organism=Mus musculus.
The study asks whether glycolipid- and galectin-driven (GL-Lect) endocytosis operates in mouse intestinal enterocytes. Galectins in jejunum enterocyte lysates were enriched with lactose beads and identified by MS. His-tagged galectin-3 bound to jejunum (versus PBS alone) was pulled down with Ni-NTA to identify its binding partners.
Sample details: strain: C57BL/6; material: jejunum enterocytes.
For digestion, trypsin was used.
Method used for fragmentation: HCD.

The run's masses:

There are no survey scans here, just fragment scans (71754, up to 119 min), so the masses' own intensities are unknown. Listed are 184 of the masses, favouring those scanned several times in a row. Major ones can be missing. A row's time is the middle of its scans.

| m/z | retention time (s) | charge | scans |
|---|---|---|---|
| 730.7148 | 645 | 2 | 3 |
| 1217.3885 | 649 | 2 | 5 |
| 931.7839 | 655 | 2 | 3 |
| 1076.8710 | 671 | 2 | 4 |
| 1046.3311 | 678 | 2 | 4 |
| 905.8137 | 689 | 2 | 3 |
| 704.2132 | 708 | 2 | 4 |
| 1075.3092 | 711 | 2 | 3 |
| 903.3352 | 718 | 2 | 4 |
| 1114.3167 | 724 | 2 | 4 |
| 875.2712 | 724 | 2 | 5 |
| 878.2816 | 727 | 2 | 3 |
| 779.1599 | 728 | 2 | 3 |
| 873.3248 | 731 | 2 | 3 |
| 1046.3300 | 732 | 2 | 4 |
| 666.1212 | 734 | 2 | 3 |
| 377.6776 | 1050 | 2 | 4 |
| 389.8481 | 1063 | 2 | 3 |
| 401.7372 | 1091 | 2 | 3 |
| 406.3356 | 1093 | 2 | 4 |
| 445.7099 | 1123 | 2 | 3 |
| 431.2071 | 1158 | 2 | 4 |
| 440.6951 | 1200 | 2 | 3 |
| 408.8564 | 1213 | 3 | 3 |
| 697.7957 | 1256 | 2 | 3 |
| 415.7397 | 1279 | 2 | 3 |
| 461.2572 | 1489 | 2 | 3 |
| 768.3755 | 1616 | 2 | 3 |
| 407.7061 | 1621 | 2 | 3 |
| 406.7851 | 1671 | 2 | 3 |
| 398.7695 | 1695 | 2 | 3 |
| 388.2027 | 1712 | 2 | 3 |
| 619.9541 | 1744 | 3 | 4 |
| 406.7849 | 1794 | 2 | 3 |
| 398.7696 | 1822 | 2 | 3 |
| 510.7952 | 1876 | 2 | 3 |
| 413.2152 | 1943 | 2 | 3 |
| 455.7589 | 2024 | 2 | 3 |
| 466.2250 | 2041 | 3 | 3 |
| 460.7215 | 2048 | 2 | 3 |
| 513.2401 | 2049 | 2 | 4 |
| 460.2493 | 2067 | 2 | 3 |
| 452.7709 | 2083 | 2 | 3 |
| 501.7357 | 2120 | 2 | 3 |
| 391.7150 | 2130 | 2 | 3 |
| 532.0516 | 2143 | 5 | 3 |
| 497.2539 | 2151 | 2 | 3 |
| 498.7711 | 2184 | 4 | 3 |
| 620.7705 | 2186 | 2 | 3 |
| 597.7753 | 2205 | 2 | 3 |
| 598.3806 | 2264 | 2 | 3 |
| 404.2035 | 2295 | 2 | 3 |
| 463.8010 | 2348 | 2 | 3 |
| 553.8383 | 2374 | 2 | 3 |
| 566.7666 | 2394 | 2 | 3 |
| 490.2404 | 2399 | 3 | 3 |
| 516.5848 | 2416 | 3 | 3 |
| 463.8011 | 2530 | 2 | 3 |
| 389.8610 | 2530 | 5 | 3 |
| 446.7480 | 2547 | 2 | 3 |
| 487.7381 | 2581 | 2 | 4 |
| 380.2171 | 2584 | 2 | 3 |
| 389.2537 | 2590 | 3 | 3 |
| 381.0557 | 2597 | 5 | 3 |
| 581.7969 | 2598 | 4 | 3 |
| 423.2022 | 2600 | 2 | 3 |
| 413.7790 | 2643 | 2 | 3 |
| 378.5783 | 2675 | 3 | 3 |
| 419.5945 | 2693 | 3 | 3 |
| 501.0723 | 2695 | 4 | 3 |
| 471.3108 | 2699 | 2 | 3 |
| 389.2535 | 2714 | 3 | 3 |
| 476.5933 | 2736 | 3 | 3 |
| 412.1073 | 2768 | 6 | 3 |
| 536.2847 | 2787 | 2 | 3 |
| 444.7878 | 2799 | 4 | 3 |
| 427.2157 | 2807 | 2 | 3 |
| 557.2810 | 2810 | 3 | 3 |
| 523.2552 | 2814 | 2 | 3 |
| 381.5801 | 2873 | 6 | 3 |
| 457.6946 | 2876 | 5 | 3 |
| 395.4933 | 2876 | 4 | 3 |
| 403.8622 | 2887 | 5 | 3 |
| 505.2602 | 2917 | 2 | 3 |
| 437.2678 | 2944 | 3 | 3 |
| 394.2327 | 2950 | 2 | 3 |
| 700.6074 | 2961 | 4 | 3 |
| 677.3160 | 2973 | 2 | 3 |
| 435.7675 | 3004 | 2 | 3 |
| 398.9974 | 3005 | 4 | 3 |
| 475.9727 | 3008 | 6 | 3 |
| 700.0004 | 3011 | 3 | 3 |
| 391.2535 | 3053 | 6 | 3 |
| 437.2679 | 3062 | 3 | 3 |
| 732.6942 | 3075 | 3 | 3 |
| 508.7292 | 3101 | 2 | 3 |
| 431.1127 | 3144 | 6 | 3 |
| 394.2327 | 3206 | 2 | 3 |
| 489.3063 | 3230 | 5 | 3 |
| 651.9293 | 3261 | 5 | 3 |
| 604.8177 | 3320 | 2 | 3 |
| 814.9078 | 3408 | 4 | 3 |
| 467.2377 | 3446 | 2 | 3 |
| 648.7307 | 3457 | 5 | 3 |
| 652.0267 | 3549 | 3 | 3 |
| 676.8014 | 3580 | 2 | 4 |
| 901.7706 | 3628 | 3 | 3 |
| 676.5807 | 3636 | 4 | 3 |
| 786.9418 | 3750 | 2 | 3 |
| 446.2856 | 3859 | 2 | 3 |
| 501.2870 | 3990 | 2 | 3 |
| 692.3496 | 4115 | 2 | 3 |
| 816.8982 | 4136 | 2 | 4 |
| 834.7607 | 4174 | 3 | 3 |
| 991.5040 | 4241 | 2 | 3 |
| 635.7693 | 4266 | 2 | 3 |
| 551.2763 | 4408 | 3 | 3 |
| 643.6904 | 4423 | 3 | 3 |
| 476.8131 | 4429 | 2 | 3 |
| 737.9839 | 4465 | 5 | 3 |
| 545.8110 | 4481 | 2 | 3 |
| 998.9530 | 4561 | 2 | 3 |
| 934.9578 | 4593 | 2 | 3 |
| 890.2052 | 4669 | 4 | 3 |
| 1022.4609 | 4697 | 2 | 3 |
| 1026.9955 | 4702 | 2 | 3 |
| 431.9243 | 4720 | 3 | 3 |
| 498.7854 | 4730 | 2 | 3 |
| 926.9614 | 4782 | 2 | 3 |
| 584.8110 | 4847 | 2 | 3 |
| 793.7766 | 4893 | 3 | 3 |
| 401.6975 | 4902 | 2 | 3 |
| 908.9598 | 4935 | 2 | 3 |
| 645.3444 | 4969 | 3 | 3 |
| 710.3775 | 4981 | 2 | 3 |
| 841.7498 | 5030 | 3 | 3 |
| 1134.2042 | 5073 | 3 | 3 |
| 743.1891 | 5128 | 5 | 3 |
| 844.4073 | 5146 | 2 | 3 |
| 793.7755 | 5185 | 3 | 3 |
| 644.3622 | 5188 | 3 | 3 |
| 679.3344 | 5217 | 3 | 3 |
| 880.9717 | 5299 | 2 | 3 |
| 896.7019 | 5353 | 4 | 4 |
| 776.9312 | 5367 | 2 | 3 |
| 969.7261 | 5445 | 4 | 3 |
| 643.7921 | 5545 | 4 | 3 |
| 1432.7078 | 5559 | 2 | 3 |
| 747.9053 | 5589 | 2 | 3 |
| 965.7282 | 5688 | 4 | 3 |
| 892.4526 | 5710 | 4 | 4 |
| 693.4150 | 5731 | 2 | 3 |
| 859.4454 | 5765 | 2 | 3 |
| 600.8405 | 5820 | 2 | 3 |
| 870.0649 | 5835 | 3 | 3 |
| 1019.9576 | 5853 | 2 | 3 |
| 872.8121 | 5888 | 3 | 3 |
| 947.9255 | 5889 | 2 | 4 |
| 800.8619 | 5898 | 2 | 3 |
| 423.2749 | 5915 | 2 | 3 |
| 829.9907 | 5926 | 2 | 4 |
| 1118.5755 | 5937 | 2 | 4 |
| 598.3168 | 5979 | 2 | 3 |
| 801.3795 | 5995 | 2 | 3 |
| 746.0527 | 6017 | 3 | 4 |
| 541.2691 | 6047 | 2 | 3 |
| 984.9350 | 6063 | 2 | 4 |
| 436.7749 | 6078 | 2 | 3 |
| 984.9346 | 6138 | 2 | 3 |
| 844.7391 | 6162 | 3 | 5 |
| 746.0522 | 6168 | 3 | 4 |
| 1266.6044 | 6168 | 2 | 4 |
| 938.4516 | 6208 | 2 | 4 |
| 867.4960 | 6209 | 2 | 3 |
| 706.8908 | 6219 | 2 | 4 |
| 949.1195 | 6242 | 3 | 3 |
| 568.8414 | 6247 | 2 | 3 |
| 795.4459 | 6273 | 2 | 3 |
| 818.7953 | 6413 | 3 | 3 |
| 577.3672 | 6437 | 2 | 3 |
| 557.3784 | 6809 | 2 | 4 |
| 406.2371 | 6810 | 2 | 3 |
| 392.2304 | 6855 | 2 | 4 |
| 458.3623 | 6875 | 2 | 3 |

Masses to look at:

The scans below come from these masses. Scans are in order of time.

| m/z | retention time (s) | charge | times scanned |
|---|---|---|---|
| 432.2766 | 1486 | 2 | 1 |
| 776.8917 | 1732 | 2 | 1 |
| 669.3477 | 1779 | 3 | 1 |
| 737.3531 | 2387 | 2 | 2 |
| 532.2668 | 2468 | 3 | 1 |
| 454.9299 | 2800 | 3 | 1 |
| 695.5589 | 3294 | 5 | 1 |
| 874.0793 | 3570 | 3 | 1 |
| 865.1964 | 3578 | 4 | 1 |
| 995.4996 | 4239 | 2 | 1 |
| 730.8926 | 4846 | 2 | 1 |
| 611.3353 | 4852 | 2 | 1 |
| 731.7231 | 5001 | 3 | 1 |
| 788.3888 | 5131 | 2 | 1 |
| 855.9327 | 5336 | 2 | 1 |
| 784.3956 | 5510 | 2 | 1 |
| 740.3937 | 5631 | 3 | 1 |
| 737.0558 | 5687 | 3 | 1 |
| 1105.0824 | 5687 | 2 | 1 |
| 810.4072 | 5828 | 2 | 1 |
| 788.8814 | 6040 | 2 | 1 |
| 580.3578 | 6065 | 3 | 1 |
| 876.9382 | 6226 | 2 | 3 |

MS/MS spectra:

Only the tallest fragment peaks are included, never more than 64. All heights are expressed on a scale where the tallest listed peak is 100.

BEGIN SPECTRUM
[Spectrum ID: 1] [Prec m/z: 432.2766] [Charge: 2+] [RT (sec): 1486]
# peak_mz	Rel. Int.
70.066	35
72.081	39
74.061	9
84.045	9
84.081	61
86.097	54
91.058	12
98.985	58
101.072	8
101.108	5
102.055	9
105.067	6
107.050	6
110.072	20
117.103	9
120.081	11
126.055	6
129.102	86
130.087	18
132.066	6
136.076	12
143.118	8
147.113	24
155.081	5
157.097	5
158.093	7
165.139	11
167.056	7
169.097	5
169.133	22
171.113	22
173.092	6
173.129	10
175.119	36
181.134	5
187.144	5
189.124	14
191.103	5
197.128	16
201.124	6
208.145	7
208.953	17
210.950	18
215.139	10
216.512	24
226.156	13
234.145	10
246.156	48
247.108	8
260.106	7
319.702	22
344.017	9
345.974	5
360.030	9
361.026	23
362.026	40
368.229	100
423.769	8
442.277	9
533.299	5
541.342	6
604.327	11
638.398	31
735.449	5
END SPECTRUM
Ions assigned: 175.12 [y1]; 442.28 [y4]; 541.34 [y5]; 638.40 [y6]; 319.70 [y6(2+)]; 735.45 [y7]; 368.23 [y7(2+)]; 226.16 [b2]; 158.09 [y1-NH3]; 208.15 [b2-H2O]; 101.11 [a1]; 70.07 [P immonium]; 72.08 [V immonium]; 84.08 [K-NH3 immonium]; 86.10 [L/I immonium]
Peptide call: KPPVGPLR
How sure: 0.98
Lower-ranked matches: none close

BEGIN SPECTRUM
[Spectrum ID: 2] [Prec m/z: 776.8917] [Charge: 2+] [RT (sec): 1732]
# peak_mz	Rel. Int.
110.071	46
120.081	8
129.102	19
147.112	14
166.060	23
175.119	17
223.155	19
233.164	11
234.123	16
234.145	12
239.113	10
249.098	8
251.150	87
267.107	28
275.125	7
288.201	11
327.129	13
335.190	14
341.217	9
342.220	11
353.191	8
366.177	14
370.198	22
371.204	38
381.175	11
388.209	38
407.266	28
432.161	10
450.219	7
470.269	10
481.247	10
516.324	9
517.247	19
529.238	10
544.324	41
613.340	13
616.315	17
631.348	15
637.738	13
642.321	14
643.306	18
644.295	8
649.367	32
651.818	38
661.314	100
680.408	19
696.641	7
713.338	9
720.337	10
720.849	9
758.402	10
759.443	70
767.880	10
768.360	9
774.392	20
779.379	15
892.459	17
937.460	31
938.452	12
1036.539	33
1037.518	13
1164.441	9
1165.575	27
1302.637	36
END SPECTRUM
Ions assigned: 147.11 [y1]; 234.15 [y2]; 335.19 [y3]; 450.22 [y4]; 661.31 [y6]; 774.39 [y7]; 937.46 [y8]; 1036.54 [y9]; 1165.58 [y10]; 1302.64 [y11]; 651.82 [y11(2+)]; 720.34 [y12(2+)]; 251.15 [b2]; 388.21 [b3]; 517.25 [b4]; 616.32 [b5]; 779.38 [b6]; 892.46 [b7]; 129.10 [y1-H2O]; 643.31 [y6-H2O]; 644.30 [y6-NH3]; 370.20 [b3-H2O]; 223.16 [a2]; 767.88 [p-H2O(2+)]; 239.11 [internal HE-CO]; 249.10 [internal HE-H2O]; 267.11 [internal HE]; 275.13 [internal HH]; 327.13 [internal PND]; 366.18 [internal HEV]; 529.24 [internal HEVY]; 110.07 [H immonium]
Peptide call: LHHEVYLPNDTSK
How sure: 0.99
Lower-ranked matches: none close

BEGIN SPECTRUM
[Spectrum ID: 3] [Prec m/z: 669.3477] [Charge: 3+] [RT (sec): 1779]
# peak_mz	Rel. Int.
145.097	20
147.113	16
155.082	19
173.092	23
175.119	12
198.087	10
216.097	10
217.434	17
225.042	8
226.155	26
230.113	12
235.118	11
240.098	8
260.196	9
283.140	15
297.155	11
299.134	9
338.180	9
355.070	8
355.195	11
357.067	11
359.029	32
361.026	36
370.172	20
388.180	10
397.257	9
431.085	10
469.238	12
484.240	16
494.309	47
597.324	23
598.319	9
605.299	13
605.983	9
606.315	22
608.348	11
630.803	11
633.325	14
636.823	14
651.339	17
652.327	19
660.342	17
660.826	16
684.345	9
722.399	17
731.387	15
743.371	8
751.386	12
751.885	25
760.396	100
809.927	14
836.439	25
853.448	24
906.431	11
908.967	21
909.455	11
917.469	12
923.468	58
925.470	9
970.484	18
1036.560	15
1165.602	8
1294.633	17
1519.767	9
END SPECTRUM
Ions assigned: 147.11 [y1]; 260.20 [y2]; 397.26 [y3]; 494.31 [y4]; 608.35 [y5]; 722.40 [y6]; 836.44 [y7]; 923.47 [y8]; 1036.56 [y9]; 1165.60 [y10]; 1294.63 [y11]; 1519.77 [y13]; 760.40 [y13(2+)]; 809.93 [y14(2+)]; 853.45 [y15(2+)]; 917.47 [y16(2+)]; 173.09 [b2]; 388.18 [b4]; 970.48 [b9]; 906.43 [y8-NH3]; 751.39 [y13-H2O(2+)]; 751.89 [y13-NH3(2+)]; 908.97 [y16-NH3(2+)]; 155.08 [b2-H2O]; 283.14 [b3-H2O]; 370.17 [b4-H2O]; 469.24 [b5-H2O]; 145.10 [a2]; 198.09 [internal QS-H2O]; 216.10 [internal QS]; 226.16 [internal PK]; 230.11 [internal TQ]; 235.12 [internal PH]; 355.20 [internal PKE]; 484.24 [internal PKEE]; 597.32 [internal PKEEI]
Peptide call: ATQSVPKEEISNNNPHLK
How sure: 0.99
Lower-ranked matches: none close

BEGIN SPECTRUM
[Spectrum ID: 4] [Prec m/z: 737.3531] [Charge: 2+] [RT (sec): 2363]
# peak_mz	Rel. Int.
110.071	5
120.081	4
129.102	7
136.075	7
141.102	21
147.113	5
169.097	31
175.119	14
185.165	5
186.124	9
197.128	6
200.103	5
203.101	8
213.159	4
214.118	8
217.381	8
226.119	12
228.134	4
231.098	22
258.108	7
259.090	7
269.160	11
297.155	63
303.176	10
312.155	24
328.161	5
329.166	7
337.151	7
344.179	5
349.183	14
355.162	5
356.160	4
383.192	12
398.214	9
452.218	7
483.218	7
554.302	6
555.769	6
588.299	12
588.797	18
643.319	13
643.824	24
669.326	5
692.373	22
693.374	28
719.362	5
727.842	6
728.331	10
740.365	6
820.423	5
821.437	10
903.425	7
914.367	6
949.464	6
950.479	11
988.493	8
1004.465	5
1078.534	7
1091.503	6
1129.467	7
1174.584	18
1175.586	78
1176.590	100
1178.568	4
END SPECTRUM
Ions assigned: 147.11 [y1]; 398.21 [y3]; 554.30 [y5]; 669.33 [y6]; 740.37 [y7]; 903.43 [y8]; 452.22 [y8(2+)]; 1004.47 [y9]; 1091.50 [y10]; 197.13 [b2]; 312.16 [b3]; 383.19 [b4]; 129.10 [y1-H2O]; 110.07 [H immonium]; 136.08 [Y immonium]
Peptide call: (+26.02)-LGDASTYADGVHNK
How sure: 0.35
Lower-ranked matches: other (prob. 0.65)

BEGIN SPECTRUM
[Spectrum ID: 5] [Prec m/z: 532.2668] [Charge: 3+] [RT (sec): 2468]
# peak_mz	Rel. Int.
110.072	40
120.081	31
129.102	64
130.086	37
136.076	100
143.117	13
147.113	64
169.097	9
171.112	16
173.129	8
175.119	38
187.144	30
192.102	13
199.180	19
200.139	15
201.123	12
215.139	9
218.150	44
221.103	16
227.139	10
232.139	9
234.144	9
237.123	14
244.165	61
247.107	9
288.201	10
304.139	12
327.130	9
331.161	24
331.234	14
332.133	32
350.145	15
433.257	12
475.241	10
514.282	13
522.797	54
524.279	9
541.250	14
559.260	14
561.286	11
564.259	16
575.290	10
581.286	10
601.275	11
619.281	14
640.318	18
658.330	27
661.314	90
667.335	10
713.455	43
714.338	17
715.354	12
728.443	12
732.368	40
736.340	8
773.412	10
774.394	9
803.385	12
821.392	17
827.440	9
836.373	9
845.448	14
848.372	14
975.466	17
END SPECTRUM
Relative to scan 2, the neutral mass is about 42.01 Da heavier. The peaks in common include scan 2's y1, y2, y6 and y7. Moved by the same mass: scan 2's b4 to 559.26, b5 to 658.33, b6 to 821.39.
Ions assigned: 147.11 [y1]; 234.14 [y2]; 564.26 [y5]; 661.31 [y6]; 331.16 [y6(2+)]; 774.39 [y7]; 559.26 [b4]; 658.33 [b5]; 821.39 [b6]; 129.10 [y1-H2O]; 130.09 [y1-NH3]; 541.25 [b4-H2O]; 640.32 [b5-H2O]; 803.39 [b6-H2O]; 327.13 [internal PND]; 110.07 [H immonium]; 136.08 [Y immonium]
Peptide call: (+42.01)-LHHEVYLPNDTSK
How sure: 0.60
Lower-ranked matches: other (prob. 0.40)

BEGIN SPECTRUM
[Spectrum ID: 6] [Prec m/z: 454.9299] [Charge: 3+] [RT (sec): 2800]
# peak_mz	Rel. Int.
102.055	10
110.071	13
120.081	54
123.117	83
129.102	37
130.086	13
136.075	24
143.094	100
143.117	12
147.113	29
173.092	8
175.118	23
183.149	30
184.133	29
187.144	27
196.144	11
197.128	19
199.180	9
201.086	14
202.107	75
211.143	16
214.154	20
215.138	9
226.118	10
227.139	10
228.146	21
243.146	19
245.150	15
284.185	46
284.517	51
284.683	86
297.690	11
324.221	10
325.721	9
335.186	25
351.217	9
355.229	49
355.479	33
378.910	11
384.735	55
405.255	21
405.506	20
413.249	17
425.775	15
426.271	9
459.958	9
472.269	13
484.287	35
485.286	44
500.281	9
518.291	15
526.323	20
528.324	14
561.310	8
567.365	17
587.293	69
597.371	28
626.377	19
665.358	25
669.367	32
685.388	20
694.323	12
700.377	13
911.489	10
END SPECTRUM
Ions assigned: 175.12 [y1]; 669.37 [y6]; 335.19 [y6(2+)]; 911.49 [y8]; 561.31 [y10(2+)]; 214.15 [a2]; 102.06 [E immonium]
Peptide call: QLPILEPGDKPR
How sure: 0.90
Lower-ranked matches: none close
Probable co-eluting peptide: RAPFDLFENKK, 3+, precursor 455.58. Ions: 147.11 [y1]; 228.15 [b2]; 518.29 [y4]; 587.29 [b5]; 665.36 [y5]; 700.38 [b6]

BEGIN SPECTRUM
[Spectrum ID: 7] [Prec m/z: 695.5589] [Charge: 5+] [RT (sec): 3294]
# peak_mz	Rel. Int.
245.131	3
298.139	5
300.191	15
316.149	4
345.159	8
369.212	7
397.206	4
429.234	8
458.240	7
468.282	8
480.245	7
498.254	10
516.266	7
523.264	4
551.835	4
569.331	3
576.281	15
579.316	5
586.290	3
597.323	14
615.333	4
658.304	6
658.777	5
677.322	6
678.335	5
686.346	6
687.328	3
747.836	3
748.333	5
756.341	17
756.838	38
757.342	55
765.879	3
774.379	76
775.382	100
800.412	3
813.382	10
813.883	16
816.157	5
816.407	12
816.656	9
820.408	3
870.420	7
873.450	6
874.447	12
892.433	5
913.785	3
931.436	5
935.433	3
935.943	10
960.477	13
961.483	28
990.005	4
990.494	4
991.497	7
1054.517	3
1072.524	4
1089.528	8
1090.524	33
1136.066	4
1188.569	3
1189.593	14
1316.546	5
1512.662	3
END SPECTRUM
Ions assigned: 551.84 [y9(2+)]; 990.01 [y16(2+)]; 1054.52 [y17(2+)]; 1136.07 [y18(2+)]; 913.79 [y24(3+)]; 300.19 [b3]; 960.48 [b26(3+)]; 816.41 [y13-NH3(2+)]; 480.25 [b10-NH3(2+)]
Peptide call: LVSGIQHPGSAGVYETTQHFM(+15.99)DIKEHLHVVK
How sure: 0.60
Lower-ranked matches: other (prob. 0.40)

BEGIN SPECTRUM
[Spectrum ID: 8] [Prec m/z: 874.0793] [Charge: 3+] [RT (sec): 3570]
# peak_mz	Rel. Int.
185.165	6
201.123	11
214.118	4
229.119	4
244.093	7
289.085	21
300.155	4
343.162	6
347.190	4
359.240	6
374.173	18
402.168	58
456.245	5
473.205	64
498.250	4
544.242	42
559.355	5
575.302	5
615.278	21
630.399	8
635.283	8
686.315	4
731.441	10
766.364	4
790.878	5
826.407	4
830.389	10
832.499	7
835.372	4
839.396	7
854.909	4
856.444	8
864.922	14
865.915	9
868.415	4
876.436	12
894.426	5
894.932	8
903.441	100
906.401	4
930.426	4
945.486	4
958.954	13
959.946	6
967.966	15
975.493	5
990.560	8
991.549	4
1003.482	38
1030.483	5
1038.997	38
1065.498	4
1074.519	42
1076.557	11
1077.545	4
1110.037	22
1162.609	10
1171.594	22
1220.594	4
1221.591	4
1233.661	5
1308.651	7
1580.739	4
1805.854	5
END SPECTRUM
Ions assigned: 347.19 [y3]; 575.30 [y5]; 945.49 [y8]; 1171.59 [y10]; 1308.65 [y11]; 790.88 [y14(2+)]; 826.41 [y15(2+)]; 854.91 [y16(2+)]; 1805.85 [y17]; 903.44 [y17(2+)]; 967.97 [y18(2+)]; 1003.48 [y19(2+)]; 1039.00 [y20(2+)]; 1074.52 [y21(2+)]; 1110.04 [y22(2+)]; 289.09 [b2]; 402.17 [b3]; 473.21 [b4]; 544.24 [b5]; 615.28 [b6]; 686.32 [b7]; 894.43 [y17-H2O(2+)]; 894.93 [y17-NH3(2+)]; 958.95 [y18-H2O(2+)]; 1030.48 [y20-NH3(2+)]; 1065.50 [y21-H2O(2+)]; 374.17 [a3]; 868.42 [p-NH3(3+)]; 201.12 [internal DL-CO]; 214.12 [internal AAA]; 229.12 [internal DL]; 300.16 [internal DLA]; 343.16 [internal AAAE]
Peptide call: (+42.01)-MDLAAAAEPGAGSQHPEVRDEVAEK
How sure: 0.99
Lower-ranked matches: none close

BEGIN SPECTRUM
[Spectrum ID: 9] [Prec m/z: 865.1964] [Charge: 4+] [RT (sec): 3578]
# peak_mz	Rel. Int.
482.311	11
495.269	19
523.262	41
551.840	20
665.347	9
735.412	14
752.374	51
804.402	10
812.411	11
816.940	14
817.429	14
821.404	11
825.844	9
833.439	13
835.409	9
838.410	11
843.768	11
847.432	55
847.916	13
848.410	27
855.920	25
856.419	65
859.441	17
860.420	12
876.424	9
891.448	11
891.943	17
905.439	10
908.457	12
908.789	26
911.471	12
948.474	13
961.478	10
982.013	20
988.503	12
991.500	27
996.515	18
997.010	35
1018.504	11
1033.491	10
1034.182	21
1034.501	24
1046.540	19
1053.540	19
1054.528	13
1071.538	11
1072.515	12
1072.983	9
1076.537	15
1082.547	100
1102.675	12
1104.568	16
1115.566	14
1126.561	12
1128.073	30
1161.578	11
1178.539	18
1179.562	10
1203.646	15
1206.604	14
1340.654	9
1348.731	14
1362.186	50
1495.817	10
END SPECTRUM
Ions assigned: 482.31 [y4]; 1102.68 [y9]; 551.84 [y9(2+)]; 1348.73 [y11]; 1495.82 [y12]; 816.94 [y13(2+)]; 982.01 [y16(2+)]; 1046.54 [y17(2+)]; 1128.07 [y18(2+)]; 752.37 [y18(3+)]; 804.40 [y20(3+)]; 1362.19 [y24(2+)]; 908.46 [y24(3+)]; 1053.54 [y28(3+)]; 1082.55 [y29(3+)]; 1115.57 [y30(3+)]; 735.41 [b7]; 1104.57 [b12]; 1203.65 [b13]; 1178.54 [b22(2+)]; 1071.54 [b29(3+)]; 908.79 [y24(3+)+i]
Peptide call: LVSGIQHPGSAGVYETTQHFMDIKEHLHVVK
How sure: 0.99
Lower-ranked matches: none close

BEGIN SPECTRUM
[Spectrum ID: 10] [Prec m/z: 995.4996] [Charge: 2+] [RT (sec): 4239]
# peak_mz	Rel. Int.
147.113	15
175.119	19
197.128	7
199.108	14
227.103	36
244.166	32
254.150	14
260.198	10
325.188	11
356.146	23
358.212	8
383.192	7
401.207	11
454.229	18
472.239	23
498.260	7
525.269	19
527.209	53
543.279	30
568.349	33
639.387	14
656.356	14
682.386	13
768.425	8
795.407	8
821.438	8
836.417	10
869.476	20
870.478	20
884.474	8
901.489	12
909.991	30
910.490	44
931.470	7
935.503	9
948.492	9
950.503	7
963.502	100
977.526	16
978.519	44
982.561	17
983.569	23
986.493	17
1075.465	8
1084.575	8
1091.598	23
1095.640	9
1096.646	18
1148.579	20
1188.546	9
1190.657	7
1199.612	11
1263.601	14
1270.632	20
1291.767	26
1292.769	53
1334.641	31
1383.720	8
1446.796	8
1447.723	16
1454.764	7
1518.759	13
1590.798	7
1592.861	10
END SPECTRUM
Ions assigned: 147.11 [y1]; 260.20 [y2]; 948.49 [y8]; 1148.58 [y10]; 1263.60 [y11]; 1334.64 [y12]; 1447.72 [y13]; 1518.76 [y14]; 795.41 [y15(2+)]; 401.21 [b4]; 472.24 [b5]; 543.28 [b6]; 656.36 [b7]; 931.47 [y8-NH3]; 1084.58 [y10-CH4SO]; 1199.61 [y11-CH4SO]; 1383.72 [y13-CH4SO]; 1454.76 [y14-CH4SO]; 254.15 [b3-H2O]; 383.19 [b4-H2O]; 454.23 [b5-H2O]; 525.27 [b6-H2O]; 244.17 [a3]; 963.50 [p-CH4SO(2+)]; 986.49 [p-H2O(2+)]
Peptide call: ASLEAAIADAEQRGEM(+15.99)AIK
How sure: 0.99
Lower-ranked matches: none close

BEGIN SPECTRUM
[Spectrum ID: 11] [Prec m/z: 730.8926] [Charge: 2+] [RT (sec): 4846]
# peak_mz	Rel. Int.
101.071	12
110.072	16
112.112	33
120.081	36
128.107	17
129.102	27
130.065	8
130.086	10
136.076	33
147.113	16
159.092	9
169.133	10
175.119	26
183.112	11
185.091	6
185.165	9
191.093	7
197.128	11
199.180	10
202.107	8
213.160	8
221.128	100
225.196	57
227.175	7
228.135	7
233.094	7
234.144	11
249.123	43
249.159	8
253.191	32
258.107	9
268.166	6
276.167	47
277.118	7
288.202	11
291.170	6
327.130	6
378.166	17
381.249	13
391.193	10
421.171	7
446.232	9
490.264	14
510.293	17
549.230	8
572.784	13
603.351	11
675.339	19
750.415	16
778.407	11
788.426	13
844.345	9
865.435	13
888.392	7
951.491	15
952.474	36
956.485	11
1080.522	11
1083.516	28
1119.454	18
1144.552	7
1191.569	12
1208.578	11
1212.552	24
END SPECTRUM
Ions assigned: 147.11 [y1]; 446.23 [y4]; 675.34 [y6]; 788.43 [y7]; 951.49 [y8]; 1080.52 [y9]; 1208.58 [y10]; 253.19 [b2]; 381.25 [b3]; 510.29 [b4]; 129.10 [y1-H2O]; 130.09 [y1-NH3]; 1191.57 [y10-NH3]; 112.11 [a1]; 225.20 [a2]; 421.17 [internal QEY]; 101.07 [Q immonium]; 136.08 [Y immonium]
Peptide call: (+26.02)-ILQEYITQQGNK
How sure: 0.85
Lower-ranked matches: other (prob. 0.15)

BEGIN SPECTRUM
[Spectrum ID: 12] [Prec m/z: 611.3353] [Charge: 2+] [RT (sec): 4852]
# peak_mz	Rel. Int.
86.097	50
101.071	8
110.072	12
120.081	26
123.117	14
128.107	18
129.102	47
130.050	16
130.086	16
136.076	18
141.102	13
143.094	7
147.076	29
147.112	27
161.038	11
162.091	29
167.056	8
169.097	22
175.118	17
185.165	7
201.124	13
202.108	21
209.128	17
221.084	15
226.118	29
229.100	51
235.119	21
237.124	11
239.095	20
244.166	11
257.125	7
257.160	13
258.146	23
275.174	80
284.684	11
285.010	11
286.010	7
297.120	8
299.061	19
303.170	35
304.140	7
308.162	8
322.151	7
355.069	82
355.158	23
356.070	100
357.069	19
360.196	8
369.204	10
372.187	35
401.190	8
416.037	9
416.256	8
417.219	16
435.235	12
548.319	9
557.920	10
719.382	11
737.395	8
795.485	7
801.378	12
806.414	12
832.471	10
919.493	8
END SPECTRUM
Ions assigned: 147.08 [y1]; 372.19 [y3]; 806.41 [y7]; 919.49 [y8]; 303.17 [b2]; 416.26 [b3]; 737.40 [b6]; 369.20 [b6(2+)]; 130.05 [y1-NH3]; 257.13 [y2-H2O]; 355.16 [y3-NH3]; 719.38 [b6-H2O]; 360.20 [b6-H2O(2+)]; 832.47 [b7-H2O]; 275.17 [a2]; 304.14 [internal PHS-H2O]; 322.15 [internal PHS]; 435.24 [internal LPHS]; 86.10 [L/I immonium]; 101.07 [Q immonium]; 110.07 [H immonium]; 136.08 [Y immonium]
Peptide call: (+26.02)-IYLPHSLPQQ
How sure: 0.80
Lower-ranked matches: other (prob. 0.20)

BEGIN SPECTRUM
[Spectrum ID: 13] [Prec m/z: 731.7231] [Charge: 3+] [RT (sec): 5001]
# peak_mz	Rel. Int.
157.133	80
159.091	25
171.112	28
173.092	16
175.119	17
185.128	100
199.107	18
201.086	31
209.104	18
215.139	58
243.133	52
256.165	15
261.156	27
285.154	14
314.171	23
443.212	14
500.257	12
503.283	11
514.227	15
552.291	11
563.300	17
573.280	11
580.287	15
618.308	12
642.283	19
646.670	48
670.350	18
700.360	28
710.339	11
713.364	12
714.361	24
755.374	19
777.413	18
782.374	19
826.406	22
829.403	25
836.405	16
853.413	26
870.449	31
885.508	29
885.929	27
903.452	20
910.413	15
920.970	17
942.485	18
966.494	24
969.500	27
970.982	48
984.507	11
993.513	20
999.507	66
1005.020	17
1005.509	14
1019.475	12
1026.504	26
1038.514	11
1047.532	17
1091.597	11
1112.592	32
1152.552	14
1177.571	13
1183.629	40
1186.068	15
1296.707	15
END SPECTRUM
Ions assigned: 563.30 [y5]; 700.36 [y6]; 829.40 [y7]; 942.49 [y8]; 999.51 [y9]; 500.26 [y9(2+)]; 1112.59 [y10]; 1183.63 [y11]; 1296.71 [y12]; 777.41 [y14(2+)]; 870.45 [y15(2+)]; 920.97 [y16(2+)]; 969.50 [y17(2+)]; 646.67 [y17(3+)]; 1005.02 [y18(2+)]; 670.35 [y18(3+)]; 185.13 [b2]; 256.17 [b3]; 157.13 [a2]; 514.23 [internal PTWE]; 642.28 [internal PTWEQ]; 755.37 [internal PTWEQL]; 159.09 [W immonium]
Peptide call: ALAPTWEQLALGLEHSETVK
How sure: 0.99
Lower-ranked matches: none close
Probable co-eluting peptide: LEAELGNMQGLVEDFKNKYEDEINK, 4+, precursor 732.36. Ions: 243.13 [b2]; 261.16 [y2]; 314.17 [b3]; 443.21 [b4]; 503.28 [y4]; 618.31 [y5]; 910.41 [y7]; 1038.51 [y8]; 1152.55 [y9]

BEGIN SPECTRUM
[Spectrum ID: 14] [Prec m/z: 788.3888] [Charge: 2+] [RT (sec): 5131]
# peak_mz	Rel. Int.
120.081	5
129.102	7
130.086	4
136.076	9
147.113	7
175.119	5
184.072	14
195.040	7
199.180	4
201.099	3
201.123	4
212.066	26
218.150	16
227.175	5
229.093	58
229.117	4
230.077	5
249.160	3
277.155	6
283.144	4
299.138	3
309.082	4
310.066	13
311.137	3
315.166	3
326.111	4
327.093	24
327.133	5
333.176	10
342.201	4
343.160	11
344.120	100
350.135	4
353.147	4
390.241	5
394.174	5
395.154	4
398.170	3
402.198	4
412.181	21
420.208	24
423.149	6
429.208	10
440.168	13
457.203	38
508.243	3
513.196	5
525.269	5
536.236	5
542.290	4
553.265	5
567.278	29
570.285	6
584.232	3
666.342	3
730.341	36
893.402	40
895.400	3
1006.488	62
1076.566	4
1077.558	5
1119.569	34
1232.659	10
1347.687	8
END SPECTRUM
Ions assigned: 147.11 [y1]; 218.15 [y2]; 333.18 [y3]; 420.21 [y4]; 567.28 [y5]; 730.34 [y6]; 893.40 [y7]; 1006.49 [y8]; 1119.57 [y9]; 1232.66 [y10]; 1347.69 [y11]; 229.09 [b2]; 344.12 [b3]; 457.20 [b4]; 570.29 [b5]; 129.10 [y1-H2O]; 130.09 [y1-NH3]; 201.12 [y2-NH3]; 315.17 [y3-H2O]; 402.20 [y4-H2O]; 212.07 [b2-NH3]; 326.11 [b3-H2O]; 327.09 [b3-NH3]; 553.27 [b5-NH3]; 666.34 [b6-NH3]; 201.10 [a2]; 429.21 [a4]; 542.29 [a5]; 199.18 [internal LI-CO]; 227.18 [internal LI]; 229.12 [internal DL]; 230.08 [internal ND]; 249.16 [internal LY-CO]; 277.16 [internal LY]; 283.14 [internal YF-CO]; 299.14 [internal YY-CO]; 311.14 [internal YF]; 327.13 [internal YY]; 342.20 [internal DLI]; 343.16 [internal NDL]; 350.14 [internal FSD]; 390.24 [internal ILY]; 398.17 [internal YFS]; 513.20 [internal YFSD]; 120.08 [F immonium]; 136.08 [Y immonium]
Peptide call: NNDLILYYFSDAK
How sure: 0.99
Lower-ranked matches: none close

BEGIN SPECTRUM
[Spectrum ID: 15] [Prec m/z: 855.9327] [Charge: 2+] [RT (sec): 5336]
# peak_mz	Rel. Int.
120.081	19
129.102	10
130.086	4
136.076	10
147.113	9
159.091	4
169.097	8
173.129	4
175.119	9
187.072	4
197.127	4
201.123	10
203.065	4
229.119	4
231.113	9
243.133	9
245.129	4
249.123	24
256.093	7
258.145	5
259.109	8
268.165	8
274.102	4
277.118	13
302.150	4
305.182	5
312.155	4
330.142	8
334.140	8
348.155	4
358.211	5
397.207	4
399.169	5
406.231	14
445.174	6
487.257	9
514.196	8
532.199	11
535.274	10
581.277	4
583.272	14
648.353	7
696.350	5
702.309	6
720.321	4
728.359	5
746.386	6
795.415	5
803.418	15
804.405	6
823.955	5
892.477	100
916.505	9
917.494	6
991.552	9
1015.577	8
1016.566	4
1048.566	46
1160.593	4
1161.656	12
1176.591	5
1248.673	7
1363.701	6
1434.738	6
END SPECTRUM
Ions assigned: 147.11 [y1]; 305.18 [y3]; 406.23 [y4]; 535.27 [y5]; 648.35 [y6]; 795.42 [y7]; 892.48 [y8]; 991.55 [y9]; 1048.57 [y10]; 1161.66 [y11]; 1248.67 [y12]; 1363.70 [y13]; 1434.74 [y14]; 277.12 [b2]; 348.16 [b3]; 720.32 [b7]; 1176.59 [b11]; 129.10 [y1-H2O]; 130.09 [y1-NH3]; 201.12 [y2-NH3]; 259.11 [b2-H2O]; 330.14 [b3-H2O]; 445.17 [b4-H2O]; 532.20 [b5-H2O]; 702.31 [b7-H2O]; 249.12 [a2]; 187.07 [internal AD]; 197.13 [internal VP]; 203.07 [internal DS]; 243.13 [internal LE]; 245.13 [internal PF]; 256.09 [internal ADS-H2O]; 258.15 [internal SLG]; 274.10 [internal ADS]; 334.14 [internal FAD]; 358.21 [internal PFL]; 487.26 [internal PFLE]; 120.08 [F immonium]
Peptide call: EFADSLGVPFLETSAK
How sure: 0.99
Lower-ranked matches: none close

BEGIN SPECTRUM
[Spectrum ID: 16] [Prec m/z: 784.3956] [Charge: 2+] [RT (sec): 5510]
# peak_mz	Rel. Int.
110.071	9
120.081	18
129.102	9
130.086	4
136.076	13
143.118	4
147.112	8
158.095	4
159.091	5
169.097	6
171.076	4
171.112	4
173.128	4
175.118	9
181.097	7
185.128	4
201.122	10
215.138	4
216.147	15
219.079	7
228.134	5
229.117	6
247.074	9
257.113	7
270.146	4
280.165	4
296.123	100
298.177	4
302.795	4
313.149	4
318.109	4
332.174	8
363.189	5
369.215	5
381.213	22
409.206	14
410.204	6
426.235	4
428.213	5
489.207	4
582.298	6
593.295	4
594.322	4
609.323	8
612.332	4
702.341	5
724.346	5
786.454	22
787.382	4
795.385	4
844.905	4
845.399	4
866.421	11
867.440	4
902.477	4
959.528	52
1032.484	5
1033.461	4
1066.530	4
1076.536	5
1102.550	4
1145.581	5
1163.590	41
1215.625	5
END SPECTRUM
Ions assigned: none
Peptide call: not identified

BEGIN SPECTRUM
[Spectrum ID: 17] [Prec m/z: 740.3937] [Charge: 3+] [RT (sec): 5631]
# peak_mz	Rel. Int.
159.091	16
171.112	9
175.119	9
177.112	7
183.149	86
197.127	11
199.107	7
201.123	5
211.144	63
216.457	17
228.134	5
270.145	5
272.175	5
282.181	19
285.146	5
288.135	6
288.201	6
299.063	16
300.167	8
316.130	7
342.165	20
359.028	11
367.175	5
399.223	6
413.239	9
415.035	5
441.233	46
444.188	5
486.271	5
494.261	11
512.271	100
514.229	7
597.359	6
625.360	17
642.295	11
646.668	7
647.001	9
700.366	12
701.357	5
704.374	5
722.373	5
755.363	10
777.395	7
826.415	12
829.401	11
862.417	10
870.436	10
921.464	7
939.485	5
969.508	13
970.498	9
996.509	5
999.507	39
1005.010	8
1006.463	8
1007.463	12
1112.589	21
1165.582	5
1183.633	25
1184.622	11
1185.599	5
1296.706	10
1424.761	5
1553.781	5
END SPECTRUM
Compared with scan 13, the neutral mass is about 26.01 Da heavier. The peaks in common include scan 13's y9, y10, y11, y12, y15(2+), y17(2+), y17(3+) and y18(2+). Shifted by that mass: that scan's b2 to 211.14, b3 to 282.18.
Ions assigned: 700.37 [y6]; 829.40 [y7]; 999.51 [y9]; 1112.59 [y10]; 1183.63 [y11]; 1296.71 [y12]; 1424.76 [y13]; 870.44 [y15(2+)]; 969.51 [y17(2+)]; 646.67 [y17(3+)]; 1005.01 [y18(2+)]; 211.14 [b2]; 282.18 [b3]; 342.17 [y6-NH3(2+)]; 704.37 [y13-NH3(2+)]; 996.51 [y18-NH3(2+)]; 777.40 [b7-H2O]; 183.15 [a2]; 171.11 [internal LG]; 199.11 [internal PT]; 201.12 [internal TV]; 270.15 [internal APT]; 288.14 [internal TW]; 316.13 [internal WE]; 413.24 [internal LGLE]; 444.19 [internal WEQ]; 514.23 [internal PTWE]; 159.09 [W immonium]; 647.00 [y17(3+)+i]
Peptide call: (+26.02)-ALAPTWEQLALGLEHSETVK
How sure: 0.80
Lower-ranked matches: other (prob. 0.20)

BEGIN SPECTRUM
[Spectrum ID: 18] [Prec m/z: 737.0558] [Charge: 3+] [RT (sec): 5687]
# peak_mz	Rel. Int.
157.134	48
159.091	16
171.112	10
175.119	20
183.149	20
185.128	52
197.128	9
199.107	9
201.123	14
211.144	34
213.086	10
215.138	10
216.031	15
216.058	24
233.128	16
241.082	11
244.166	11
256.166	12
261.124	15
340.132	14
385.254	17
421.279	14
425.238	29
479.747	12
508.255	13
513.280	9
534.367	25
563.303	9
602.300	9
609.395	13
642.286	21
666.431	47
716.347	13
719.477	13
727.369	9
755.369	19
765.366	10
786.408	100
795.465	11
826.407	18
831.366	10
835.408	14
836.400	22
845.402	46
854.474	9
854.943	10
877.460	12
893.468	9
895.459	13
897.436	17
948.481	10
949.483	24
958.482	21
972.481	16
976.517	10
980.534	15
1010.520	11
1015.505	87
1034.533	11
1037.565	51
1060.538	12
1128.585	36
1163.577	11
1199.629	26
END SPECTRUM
Relative to scan 13, this peptide measures about 16.00 Da heavier. Shared peaks include that scan's b2, b3 and y5. Shifted by that mass, divided by the ion's charge: scan 13's y6 to 716.35, y7 to 845.40, y8 to 958.48, y9 to 1015.51, y9(2+) to 508.26.
Ions assigned: 563.30 [y5]; 716.35 [y6]; 845.40 [y7]; 958.48 [y8]; 479.75 [y8(2+)]; 1015.51 [y9]; 508.26 [y9(2+)]; 1128.59 [y10]; 1199.63 [y11]; 185.13 [b2]; 256.17 [b3]; 897.44 [b8]; 1010.52 [b9]; 1060.54 [y19-H2O(2+)]; 157.13 [a2]; 642.29 [internal PTWEQ]; 755.37 [internal PTWEQL]; 159.09 [W immonium]
Peptide call: ALAPTWEQLALGLEH(+15.99)SETVK
How sure: 0.85
Lower-ranked matches: other (prob. 0.15)

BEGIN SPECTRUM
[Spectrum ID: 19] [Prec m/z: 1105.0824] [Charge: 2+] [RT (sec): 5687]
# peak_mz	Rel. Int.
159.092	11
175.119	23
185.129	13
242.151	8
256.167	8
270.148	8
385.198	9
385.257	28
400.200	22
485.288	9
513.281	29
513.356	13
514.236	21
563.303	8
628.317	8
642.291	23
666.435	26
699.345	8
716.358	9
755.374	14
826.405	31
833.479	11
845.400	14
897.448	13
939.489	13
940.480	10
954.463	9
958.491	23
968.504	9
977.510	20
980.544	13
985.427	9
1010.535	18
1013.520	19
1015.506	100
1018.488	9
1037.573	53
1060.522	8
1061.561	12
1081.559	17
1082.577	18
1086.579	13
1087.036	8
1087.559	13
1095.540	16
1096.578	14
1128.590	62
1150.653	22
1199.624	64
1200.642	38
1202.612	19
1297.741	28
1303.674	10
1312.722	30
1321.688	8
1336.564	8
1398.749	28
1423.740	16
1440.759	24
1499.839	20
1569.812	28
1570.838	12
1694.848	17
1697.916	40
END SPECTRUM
Same neutral mass as scan 18, at another charge and at about the same time. The peaks in common include scan 18's b9, y5, y6, y7, y8, y9, y10 and y11.
Ions assigned: 563.30 [y5]; 716.36 [y6]; 845.40 [y7]; 958.49 [y8]; 1015.51 [y9]; 1128.59 [y10]; 1199.62 [y11]; 1312.72 [y12]; 1440.76 [y13]; 1569.81 [y14]; 977.51 [y17(2+)]; 185.13 [b2]; 256.17 [b3]; 897.45 [b8]; 1010.54 [b9]; 1081.56 [b10]; 699.35 [y6-NH3]; 940.48 [y8-H2O]; 1423.74 [y13-NH3]; 968.50 [y17-H2O(2+)]; 1096.58 [p-NH3(2+)]; 242.15 [internal QL]; 270.15 [internal APT]; 642.29 [internal PTWEQ]; 755.37 [internal PTWEQL]; 159.09 [W immonium]
Peptide call: ALAPTWEQLALGLEH(+15.99)SETVK
How sure: 0.90
Lower-ranked matches: none close

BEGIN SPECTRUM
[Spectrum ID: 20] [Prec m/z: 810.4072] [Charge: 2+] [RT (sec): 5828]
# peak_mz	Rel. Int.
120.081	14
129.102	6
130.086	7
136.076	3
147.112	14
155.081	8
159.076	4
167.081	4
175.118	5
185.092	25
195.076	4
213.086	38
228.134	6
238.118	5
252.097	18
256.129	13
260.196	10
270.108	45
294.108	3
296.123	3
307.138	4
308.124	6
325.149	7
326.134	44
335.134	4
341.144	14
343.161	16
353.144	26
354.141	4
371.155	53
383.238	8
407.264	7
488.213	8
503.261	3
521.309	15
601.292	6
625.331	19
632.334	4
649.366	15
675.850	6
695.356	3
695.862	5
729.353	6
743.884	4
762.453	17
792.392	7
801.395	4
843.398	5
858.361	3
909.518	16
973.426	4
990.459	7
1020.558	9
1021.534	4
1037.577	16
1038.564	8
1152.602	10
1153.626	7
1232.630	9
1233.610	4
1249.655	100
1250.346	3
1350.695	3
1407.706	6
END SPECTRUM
Ions assigned: 147.11 [y1]; 260.20 [y2]; 407.26 [y3]; 521.31 [y4]; 649.37 [y5]; 762.45 [y6]; 909.52 [y7]; 1037.58 [y8]; 1152.60 [y9]; 1249.66 [y10]; 625.33 [y10(2+)]; 1350.70 [y11]; 675.85 [y11(2+)]; 213.09 [b2]; 270.11 [b3]; 371.16 [b4]; 858.36 [b8]; 129.10 [y1-H2O]; 130.09 [y1-NH3]; 632.33 [y5-NH3]; 1020.56 [y8-NH3]; 1232.63 [y10-NH3]; 695.36 [y12-H2O(2+)]; 743.88 [y13-H2O(2+)]; 195.08 [b2-H2O]; 252.10 [b3-H2O]; 353.14 [b4-H2O]; 185.09 [a2]; 343.16 [a4]; 801.40 [p-H2O(2+)]; 155.08 [internal PG]; 159.08 [internal GT]; 238.12 [internal PGT-H2O]; 256.13 [internal PGT]; 341.14 [internal PDQ]; 488.21 [internal PDQF]; 503.26 [internal FLQN]; 601.29 [internal PDQFL]; 729.35 [internal PDQFLQ]; 120.08 [F immonium]; 695.86 [y12-H2O(2+)+i]
Peptide call: DPGTPDQFLQNFLK
How sure: 0.99
Lower-ranked matches: none close

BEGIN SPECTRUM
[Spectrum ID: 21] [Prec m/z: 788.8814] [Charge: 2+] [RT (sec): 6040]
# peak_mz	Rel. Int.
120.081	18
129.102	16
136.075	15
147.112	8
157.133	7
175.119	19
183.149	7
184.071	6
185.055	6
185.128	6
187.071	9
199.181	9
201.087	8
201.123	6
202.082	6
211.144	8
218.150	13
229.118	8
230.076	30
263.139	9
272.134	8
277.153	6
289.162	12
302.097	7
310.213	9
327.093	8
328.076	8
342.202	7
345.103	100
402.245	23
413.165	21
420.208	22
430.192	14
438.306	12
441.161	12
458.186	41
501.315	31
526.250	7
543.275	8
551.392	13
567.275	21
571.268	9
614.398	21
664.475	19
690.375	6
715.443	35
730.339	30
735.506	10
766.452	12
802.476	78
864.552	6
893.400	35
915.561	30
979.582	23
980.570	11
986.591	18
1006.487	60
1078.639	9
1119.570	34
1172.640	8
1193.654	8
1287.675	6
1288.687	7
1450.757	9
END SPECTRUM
Against scan 14, this peptide measures about 0.99 Da heavier. Recurring here: scan 14's y1, y2, y4, y5, y6, y7, y8 and y9. Moved by the same mass: that scan's b2 to 230.08, b3 to 345.10, b4 to 458.19, b5 to 571.27.
Ions assigned: 147.11 [y1]; 218.15 [y2]; 420.21 [y4]; 567.28 [y5]; 730.34 [y6]; 893.40 [y7]; 1006.49 [y8]; 1119.57 [y9]; 230.08 [b2]; 345.10 [b3]; 458.19 [b4]; 571.27 [b5]; 129.10 [y1-H2O]; 201.12 [y2-NH3]; 327.09 [b3-H2O]; 328.08 [b3-NH3]; 441.16 [b4-NH3]; 202.08 [a2]; 430.19 [a4]; 543.28 [a5]; 187.07 [internal DA]; 229.12 [internal DL]; 277.15 [internal LY]; 342.20 [internal DLI]; 120.08 [F immonium]; 136.08 [Y immonium]
Peptide call: NN(+0.98)DLILYYFSDAK
How sure: 0.80
Lower-ranked matches: N(+0.98)NDLILYYFSDAK (prob. 0.15)
The fragments leave the site open.

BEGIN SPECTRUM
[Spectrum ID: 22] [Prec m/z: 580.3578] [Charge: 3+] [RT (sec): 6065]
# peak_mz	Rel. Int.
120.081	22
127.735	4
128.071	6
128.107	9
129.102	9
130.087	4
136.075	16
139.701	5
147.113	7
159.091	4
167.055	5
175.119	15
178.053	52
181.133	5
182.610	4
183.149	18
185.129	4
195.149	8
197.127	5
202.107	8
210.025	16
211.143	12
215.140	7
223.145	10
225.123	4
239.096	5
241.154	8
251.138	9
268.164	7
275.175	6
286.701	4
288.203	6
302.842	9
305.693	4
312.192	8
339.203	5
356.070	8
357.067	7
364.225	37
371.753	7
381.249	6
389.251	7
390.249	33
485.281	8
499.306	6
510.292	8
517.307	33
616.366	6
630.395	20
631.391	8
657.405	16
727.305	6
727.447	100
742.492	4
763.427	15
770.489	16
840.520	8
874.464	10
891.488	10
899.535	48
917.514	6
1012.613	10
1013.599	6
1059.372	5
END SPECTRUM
Ions assigned: 175.12 [y1]; 288.20 [y2]; 389.25 [y3]; 517.31 [y4]; 630.40 [y5]; 727.45 [y6]; 364.23 [y6(2+)]; 840.52 [y7]; 485.28 [y8(2+)]; 390.25 [b3]; 657.41 [b6]; 770.49 [b7]; 899.54 [b8]; 1012.61 [b9]; 499.31 [y4-H2O]; 742.49 [a7]; 183.15 [internal PL-CO]; 197.13 [internal TL-H2O]; 211.14 [internal PL]; 215.14 [internal TL]; 268.16 [internal PLG]; 339.20 [internal PLQ]; 381.25 [internal PLGI]; 510.29 [internal PLGIE]
Peptide call: (+26.02)-LLHPLGIELPLQTLR
How sure: 0.80
Lower-ranked matches: other (prob. 0.20)

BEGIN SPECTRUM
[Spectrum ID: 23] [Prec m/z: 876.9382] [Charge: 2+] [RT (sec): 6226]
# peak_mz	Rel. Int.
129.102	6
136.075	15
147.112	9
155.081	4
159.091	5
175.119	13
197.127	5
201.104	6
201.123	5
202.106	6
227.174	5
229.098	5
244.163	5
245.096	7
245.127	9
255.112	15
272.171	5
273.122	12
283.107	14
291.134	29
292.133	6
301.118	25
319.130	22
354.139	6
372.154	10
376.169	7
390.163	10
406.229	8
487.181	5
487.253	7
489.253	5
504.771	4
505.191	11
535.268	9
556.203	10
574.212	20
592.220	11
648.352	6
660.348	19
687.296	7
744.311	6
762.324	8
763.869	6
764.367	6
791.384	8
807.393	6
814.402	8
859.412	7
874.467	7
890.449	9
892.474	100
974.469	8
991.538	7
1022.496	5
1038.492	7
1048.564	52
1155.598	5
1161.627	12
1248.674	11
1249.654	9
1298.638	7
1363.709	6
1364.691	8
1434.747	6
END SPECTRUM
Relative to scan 15, the neutral mass is about 42.01 Da heavier. The peaks in common include that scan's y5, y6, y8, y9, y10, y12, y13 and y14. Moved by the same mass: scan 15's b2 to 319.13, b3 to 390.16, b7 to 762.32.
Ions assigned: 147.11 [y1]; 406.23 [y4]; 535.27 [y5]; 648.35 [y6]; 892.47 [y8]; 991.54 [y9]; 1048.56 [y10]; 1248.67 [y12]; 1363.71 [y13]; 1434.75 [y14]; 319.13 [b2]; 390.16 [b3]; 505.19 [b4]; 592.22 [b5]; 762.32 [b7]; 129.10 [y1-H2O]; 201.12 [y2-NH3]; 874.47 [y8-H2O]; 301.12 [b2-H2O]; 372.15 [b3-H2O]; 487.18 [b4-H2O]; 574.21 [b5-H2O]; 687.30 [b6-H2O]; 744.31 [b7-H2O]; 291.13 [a2]; 197.13 [internal VP]; 245.13 [internal PF]; 487.25 [internal PFLE]
Peptide call: (+42.01)-EFADSLGVPFLETSAK
How sure: 0.55
Lower-ranked matches: other (prob. 0.45)

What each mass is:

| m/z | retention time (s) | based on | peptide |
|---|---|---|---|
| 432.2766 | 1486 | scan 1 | KPPVGPLR |
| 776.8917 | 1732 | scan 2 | LHHEVYLPNDTSK |
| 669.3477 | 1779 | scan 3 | ATQSVPKEEISNNNPHLK |
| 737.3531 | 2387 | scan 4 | (+26.02)-LGDASTYADGVHNK (only a guess) |
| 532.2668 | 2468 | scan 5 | (+42.01)-LHHEVYLPNDTSK (uncertain) |
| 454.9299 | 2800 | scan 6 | QLPILEPGDKPR |
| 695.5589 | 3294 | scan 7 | LVSGIQHPGSAGVYETTQHFM(+15.99)DIKEHLHVVK (uncertain) |
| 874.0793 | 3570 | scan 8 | (+42.01)-MDLAAAAEPGAGSQHPEVRDEVAEK |
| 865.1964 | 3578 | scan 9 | LVSGIQHPGSAGVYETTQHFMDIKEHLHVVK |
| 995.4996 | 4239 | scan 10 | ASLEAAIADAEQRGEM(+15.99)AIK |
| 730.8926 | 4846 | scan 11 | (+26.02)-ILQEYITQQGNK |
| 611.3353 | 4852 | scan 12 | (+26.02)-IYLPHSLPQQ (uncertain) |
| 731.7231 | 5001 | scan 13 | ALAPTWEQLALGLEHSETVK |
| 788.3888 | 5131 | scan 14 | NNDLILYYFSDAK |
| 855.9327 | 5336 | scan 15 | EFADSLGVPFLETSAK |
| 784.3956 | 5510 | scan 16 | not assigned |
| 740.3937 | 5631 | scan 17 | (+26.02)-ALAPTWEQLALGLEHSETVK (uncertain) |
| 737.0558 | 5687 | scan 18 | ALAPTWEQLALGLEH(+15.99)SETVK |
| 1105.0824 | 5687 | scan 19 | ALAPTWEQLALGLEH(+15.99)SETVK |
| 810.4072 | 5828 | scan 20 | DPGTPDQFLQNFLK |
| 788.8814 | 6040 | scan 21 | NN(+0.98)DLILYYFSDAK (site uncertain) |
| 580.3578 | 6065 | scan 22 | (+26.02)-LLHPLGIELPLQTLR (uncertain) |
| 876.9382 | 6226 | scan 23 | (+42.01)-EFADSLGVPFLETSAK (uncertain) |